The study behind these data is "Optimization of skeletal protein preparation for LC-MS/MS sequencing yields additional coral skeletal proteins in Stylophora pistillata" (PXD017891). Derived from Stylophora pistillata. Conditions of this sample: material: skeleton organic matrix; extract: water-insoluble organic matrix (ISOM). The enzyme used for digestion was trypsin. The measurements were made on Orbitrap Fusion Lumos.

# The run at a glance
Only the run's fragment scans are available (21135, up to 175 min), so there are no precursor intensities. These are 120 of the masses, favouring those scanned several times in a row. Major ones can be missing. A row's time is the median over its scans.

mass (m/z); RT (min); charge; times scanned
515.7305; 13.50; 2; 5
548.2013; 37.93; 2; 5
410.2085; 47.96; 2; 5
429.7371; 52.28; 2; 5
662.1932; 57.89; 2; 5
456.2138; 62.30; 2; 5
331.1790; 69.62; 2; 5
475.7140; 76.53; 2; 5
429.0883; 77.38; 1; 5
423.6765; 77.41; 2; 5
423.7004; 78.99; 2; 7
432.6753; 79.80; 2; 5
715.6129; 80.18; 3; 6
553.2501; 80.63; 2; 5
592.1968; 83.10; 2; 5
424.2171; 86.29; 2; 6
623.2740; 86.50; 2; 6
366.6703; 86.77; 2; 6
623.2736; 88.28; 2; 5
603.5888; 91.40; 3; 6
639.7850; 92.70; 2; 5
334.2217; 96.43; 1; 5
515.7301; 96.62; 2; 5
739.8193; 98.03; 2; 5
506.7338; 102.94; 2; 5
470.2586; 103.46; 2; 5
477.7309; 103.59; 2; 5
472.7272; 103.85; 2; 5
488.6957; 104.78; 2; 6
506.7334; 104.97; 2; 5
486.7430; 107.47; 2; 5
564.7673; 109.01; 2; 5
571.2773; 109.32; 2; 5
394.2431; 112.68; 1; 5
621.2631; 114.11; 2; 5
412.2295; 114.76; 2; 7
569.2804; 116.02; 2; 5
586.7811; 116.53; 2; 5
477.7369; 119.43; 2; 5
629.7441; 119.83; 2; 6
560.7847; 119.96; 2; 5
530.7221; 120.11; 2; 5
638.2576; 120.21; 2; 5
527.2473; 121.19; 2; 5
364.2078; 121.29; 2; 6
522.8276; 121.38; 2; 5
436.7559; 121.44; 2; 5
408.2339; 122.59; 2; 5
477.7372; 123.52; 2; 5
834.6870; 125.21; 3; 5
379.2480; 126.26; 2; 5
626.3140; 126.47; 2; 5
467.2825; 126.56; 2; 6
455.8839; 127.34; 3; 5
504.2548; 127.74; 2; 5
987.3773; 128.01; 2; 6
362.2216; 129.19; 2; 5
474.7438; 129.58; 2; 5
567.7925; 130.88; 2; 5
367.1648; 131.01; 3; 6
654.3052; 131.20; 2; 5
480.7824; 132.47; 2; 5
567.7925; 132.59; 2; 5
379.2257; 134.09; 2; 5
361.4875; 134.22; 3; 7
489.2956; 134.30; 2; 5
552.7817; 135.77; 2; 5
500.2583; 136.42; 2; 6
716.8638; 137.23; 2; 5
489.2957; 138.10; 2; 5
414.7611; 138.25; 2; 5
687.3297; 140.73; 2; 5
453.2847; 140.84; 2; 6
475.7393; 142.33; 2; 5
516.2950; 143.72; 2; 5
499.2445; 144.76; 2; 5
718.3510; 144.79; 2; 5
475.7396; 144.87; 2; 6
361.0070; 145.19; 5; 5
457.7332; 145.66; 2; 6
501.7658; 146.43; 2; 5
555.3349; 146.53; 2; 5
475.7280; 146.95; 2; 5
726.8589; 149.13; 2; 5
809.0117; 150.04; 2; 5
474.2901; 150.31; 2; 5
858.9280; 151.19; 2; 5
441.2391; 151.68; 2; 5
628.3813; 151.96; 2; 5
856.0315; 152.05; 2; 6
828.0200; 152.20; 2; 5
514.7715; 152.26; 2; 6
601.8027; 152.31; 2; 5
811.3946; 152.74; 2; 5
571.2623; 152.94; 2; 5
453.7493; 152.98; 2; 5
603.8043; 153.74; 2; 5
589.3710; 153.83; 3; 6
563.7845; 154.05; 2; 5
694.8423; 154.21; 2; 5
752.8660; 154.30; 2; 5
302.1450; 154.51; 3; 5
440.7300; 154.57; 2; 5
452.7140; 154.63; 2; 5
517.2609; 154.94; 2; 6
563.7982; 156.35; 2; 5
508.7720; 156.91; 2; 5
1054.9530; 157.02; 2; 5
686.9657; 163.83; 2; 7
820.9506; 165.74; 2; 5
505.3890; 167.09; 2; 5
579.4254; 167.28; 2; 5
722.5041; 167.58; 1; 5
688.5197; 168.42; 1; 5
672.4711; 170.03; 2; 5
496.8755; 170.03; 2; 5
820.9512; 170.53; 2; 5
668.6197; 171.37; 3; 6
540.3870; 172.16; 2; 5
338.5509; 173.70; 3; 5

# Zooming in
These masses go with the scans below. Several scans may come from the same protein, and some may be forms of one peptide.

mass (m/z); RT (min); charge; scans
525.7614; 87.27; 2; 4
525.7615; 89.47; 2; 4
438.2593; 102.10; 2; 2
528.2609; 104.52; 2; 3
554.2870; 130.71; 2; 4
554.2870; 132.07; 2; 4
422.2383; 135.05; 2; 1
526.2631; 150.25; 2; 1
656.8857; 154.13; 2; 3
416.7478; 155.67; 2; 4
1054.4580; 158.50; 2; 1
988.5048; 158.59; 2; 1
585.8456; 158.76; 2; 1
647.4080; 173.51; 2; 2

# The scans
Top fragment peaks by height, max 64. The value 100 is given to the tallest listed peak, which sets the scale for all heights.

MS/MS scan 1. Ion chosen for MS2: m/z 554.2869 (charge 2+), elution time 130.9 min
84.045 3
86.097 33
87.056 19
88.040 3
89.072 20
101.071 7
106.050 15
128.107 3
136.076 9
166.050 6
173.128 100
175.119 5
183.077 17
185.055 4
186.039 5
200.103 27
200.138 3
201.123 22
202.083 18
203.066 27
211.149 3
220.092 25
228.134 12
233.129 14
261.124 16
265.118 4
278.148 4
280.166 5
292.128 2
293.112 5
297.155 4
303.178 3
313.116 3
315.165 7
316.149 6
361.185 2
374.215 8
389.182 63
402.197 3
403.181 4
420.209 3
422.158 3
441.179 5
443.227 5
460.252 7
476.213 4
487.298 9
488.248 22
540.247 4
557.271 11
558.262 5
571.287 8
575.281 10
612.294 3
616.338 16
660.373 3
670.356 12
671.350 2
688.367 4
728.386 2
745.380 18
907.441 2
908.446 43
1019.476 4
Best candidate: not identified

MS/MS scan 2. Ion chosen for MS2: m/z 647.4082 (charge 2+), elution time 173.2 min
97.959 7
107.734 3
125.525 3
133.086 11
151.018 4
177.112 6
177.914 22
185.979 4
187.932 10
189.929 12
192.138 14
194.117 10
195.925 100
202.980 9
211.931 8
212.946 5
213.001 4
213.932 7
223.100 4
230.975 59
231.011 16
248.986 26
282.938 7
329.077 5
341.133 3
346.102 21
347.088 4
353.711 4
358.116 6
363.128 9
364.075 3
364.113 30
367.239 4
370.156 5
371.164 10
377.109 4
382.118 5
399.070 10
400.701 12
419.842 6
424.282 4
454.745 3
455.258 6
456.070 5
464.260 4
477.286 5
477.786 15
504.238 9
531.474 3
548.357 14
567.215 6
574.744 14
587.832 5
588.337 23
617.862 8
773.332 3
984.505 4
Best candidate: LHAILTPFLLR, probability 0.60
Protein: Proliferation-associated SNF2-like protein (Hells, A0A2B4RGY1), if the peptide is right
Fragment ions: 548.357: b5

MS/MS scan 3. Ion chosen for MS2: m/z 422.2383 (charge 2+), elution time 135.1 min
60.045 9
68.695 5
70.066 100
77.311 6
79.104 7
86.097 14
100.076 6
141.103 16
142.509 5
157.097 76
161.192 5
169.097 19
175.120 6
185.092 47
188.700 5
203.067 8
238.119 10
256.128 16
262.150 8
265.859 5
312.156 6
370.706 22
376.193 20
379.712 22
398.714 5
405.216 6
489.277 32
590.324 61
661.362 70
Best candidate: VGPTVQSR, probability 0.98
Protein: Hemicentin-1 (HMCN1, A0A2B4SKM3)
Fragment ions: 70.066: P immonium | 157.097: b2 | 590.324: y5 | 489.277: y4 | 256.128: internal GPT | 238.119: internal GPT-H2O | 60.045: S immonium | 262.150: y2 | 175.120: y1

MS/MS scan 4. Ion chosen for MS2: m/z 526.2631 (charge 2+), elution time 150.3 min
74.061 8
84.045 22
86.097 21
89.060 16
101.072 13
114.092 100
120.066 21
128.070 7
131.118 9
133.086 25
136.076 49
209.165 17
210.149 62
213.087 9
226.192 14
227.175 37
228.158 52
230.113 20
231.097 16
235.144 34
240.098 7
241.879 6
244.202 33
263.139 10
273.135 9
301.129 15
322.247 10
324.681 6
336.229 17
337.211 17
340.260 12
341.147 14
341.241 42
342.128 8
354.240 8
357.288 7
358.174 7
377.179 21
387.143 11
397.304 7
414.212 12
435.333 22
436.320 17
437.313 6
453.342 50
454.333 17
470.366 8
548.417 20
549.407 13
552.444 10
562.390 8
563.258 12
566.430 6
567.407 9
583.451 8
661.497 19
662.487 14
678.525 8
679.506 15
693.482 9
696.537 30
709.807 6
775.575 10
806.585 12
Best candidate: LKDM[Oxidation]GEVDK isolated at M+1, probability 0.40
Protein: C3/C5 convertase (C3, A0A2B4SDG2), if the peptide is right
Fragment ions: 84.045: E-H2O immonium | 86.097: L/I immonium

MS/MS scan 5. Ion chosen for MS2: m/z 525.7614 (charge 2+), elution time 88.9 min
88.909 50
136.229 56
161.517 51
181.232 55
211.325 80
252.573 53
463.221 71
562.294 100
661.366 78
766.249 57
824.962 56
Best candidate: ESSAITQGTR isolated at M+1, probability 0.40
Protein: Uncharacterized protein (AWC38_SpisGene18094, A0A2B4RIY6), if the peptide is right
Fragment ions: 562.294: y5

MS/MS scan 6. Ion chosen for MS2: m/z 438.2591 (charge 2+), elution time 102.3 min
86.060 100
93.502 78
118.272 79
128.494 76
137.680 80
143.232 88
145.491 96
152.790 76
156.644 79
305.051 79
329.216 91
Best candidate: unidentified

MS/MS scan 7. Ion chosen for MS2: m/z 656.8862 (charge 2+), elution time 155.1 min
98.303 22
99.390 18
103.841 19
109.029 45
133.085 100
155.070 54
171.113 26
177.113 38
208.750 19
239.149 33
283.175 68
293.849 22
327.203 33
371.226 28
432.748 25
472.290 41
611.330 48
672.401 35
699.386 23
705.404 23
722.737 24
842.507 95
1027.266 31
Best candidate: RIAENILDIVR isolated at M+1, probability 0.50
Protein: Death domain-containing protein (AWC38_SpisGene6919, A0A2B4SGX8), if the peptide is right
Fragment ions: 842.507: y7

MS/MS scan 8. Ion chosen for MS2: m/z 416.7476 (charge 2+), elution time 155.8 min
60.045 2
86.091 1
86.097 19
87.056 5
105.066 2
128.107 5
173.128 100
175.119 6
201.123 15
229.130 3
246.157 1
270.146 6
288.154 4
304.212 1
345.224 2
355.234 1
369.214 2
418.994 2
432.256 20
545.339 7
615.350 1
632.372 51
Best candidate: SISISVAR, probability 0.98
Protein: Keratin, type II cytoskeletal 1 (KRT1, P04264, Homo sapiens) (or a close relative), a common contaminant
Fragment ions: 173.128: a2 | 632.372: y6 | 432.256: y4 | 86.097: L/I immonium | 201.123: b2 | 545.339: y5 | 175.119: y1 | 270.146: b3-H2O | 288.154: b3 | 229.130: y2-NH3 | 345.224: y3 | 60.045: a1 | 615.350: y6-NH3 | 246.157: y2

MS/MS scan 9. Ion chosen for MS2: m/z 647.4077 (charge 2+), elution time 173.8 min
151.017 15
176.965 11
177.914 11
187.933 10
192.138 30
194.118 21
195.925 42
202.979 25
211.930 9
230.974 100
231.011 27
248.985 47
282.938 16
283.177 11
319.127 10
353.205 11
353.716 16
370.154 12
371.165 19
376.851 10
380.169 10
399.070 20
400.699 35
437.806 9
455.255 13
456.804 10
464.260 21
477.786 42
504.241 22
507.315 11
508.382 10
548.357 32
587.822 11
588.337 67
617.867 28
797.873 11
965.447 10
Best candidate: LHAILTPFLLR, probability 0.60
Protein: Proliferation-associated SNF2-like protein (Hells, A0A2B4RGY1), if the peptide is right
Fragment ions: 548.357: b5

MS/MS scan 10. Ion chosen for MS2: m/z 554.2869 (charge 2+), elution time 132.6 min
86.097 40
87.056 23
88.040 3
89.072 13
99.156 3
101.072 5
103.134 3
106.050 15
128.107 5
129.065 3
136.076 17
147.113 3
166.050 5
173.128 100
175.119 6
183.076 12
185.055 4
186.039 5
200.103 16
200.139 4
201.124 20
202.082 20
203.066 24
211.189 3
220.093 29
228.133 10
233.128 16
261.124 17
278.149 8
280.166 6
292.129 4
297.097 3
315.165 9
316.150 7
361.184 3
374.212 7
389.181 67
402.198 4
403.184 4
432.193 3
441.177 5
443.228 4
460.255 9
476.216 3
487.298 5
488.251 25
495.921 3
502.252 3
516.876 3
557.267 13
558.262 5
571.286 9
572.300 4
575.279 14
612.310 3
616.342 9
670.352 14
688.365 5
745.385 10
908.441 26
Best candidate: no confident match

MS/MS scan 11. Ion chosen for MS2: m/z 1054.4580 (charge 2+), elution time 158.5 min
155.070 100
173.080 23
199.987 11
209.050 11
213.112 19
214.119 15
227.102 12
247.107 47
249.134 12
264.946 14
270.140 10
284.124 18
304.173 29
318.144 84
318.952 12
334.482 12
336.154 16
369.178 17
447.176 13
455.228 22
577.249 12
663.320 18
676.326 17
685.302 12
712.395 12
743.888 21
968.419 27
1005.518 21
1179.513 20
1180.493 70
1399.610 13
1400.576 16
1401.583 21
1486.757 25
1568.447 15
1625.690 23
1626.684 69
Best candidate: YTAFPEGYPNYEVEDGEK, probability 0.90
Protein: Uncharacterized protein (AWC38_SpisGene4534, A0A2B4SQ90)
Fragment ions: 318.144: b3-H2O | 247.107: b2-H2O | 968.419: y8 | 1625.690: y14 | 1179.513: y10 | 284.124: internal PEG | 336.154: b3 | 1399.610: y12 | 577.249: y5

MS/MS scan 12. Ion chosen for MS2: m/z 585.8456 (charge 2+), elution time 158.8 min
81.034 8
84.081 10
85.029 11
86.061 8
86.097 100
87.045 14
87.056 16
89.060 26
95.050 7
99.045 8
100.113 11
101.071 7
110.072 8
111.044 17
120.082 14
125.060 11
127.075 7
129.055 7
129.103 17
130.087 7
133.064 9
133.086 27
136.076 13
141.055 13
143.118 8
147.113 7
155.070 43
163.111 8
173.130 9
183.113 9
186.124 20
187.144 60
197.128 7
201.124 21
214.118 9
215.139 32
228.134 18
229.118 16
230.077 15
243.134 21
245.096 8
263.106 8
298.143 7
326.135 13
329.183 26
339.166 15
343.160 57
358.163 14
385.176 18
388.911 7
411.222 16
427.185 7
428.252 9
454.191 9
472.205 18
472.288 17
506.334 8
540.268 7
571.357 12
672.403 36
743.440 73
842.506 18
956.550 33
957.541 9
Best candidate: LTNVPLVETGK, probability 0.30
Protein: Fibroblast growth factor receptor 3 (fgfr3, A0A2B4RJA0), if the peptide is right
Fragment ions: 86.097: L/I immonium | 743.440: y7 | 187.144: a2 | 956.550: y9 | 215.139: b2 | 329.183: b3 | 186.124: y2-H2O | 842.506: y8 | 129.103: y1-H2O | 87.056: N immonium | 411.222: b4-NH3 | 84.081: K-NH3 immonium | 428.252: b4 | 197.128: b2-H2O | 130.087: y1-NH3 | 147.113: y1

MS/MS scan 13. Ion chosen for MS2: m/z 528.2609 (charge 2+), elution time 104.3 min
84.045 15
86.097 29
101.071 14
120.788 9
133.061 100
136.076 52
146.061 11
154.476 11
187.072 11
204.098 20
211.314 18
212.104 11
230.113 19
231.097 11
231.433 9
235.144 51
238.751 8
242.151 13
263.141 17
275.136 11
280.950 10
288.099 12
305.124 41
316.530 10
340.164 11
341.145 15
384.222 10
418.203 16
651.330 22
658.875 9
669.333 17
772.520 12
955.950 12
Best candidate: LAGGSHHYGR isolated at M+1, probability 0.25
Protein: Deleted in malignant brain tumors 1 protein (DMBT1, A0A2B4RLK6), if the peptide is right
Fragment ions: 136.076: Y immonium | 86.097: L/I immonium | 669.333: y5 | 242.151: b3

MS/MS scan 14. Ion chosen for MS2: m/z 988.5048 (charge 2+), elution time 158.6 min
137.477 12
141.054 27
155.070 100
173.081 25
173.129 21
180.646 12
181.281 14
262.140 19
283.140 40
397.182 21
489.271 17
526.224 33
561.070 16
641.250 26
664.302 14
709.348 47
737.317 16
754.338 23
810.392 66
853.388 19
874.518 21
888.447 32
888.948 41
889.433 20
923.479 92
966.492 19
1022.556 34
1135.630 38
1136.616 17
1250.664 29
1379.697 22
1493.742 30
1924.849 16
Best candidate: TGDKARFFSETFSAVPSK isolated at M+1, probability 0.50; else NVDELQPKNTEISVFDK, probability 0.05
The evidence is split between these peptides.
Protein: MAM and LDL-receptor class A domain-containing protein 1 (MALRD1, A0A2B4S394), if the peptide is right
Fragment ions, taking the likeliest candidate: 923.479: b8

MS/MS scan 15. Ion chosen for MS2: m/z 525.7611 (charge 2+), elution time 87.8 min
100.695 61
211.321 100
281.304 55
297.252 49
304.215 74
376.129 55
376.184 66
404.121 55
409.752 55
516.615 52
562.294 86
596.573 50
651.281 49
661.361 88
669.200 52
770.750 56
Best candidate: ESSAITQGTR isolated at M+1, probability 0.55
Protein: Uncharacterized protein (AWC38_SpisGene18094, A0A2B4RIY6), if the peptide is right
Fragment ions: 562.294: y5

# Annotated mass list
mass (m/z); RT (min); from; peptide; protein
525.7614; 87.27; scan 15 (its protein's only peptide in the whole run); ESSAITQGTR isolated at M+1 (uncertain); Uncharacterized protein (A0A2B4RIY6), if the peptide is right (rests on one peptide)
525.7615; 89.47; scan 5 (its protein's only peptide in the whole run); ESSAITQGTR isolated at M+1 (only a guess); Uncharacterized protein (A0A2B4RIY6), if the peptide is right (rests on one peptide)
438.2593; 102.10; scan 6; unknown; -
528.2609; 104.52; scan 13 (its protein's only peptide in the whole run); LAGGSHHYGR isolated at M+1 (only a guess); DMBT1, if the peptide is right (rests on one peptide)
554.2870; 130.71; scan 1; unknown; -
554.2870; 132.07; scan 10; unknown; -
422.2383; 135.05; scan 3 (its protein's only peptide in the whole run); VGPTVQSR; HMCN1 (rests on one peptide)
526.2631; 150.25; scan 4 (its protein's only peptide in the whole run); LKDM[Oxidation]GEVDK isolated at M+1 (only a guess); C3/C5 convertase (A0A2B4SDG2), if the peptide is right (rests on one peptide)
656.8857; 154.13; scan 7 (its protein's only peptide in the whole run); RIAENILDIVR isolated at M+1 (only a guess); Death domain-containing protein (A0A2B4SGX8), if the peptide is right (rests on one peptide)
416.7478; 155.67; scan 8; SISISVAR; KRT1 of Homo sapiens (or a close relative), a contaminant
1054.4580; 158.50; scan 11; YTAFPEGYPNYEVEDGEK; Uncharacterized protein (A0A2B4SQ90)
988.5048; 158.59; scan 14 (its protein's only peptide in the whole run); TGDKARFFSETFSAVPSK isolated at M+1 (uncertain); MALRD1, if the peptide is right (rests on one peptide)
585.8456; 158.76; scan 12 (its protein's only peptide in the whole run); LTNVPLVETGK (only a guess); fgfr3, if the peptide is right (rests on one peptide)
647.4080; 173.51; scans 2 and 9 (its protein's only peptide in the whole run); LHAILTPFLLR (uncertain); Hells, if the peptide is right (rests on one peptide)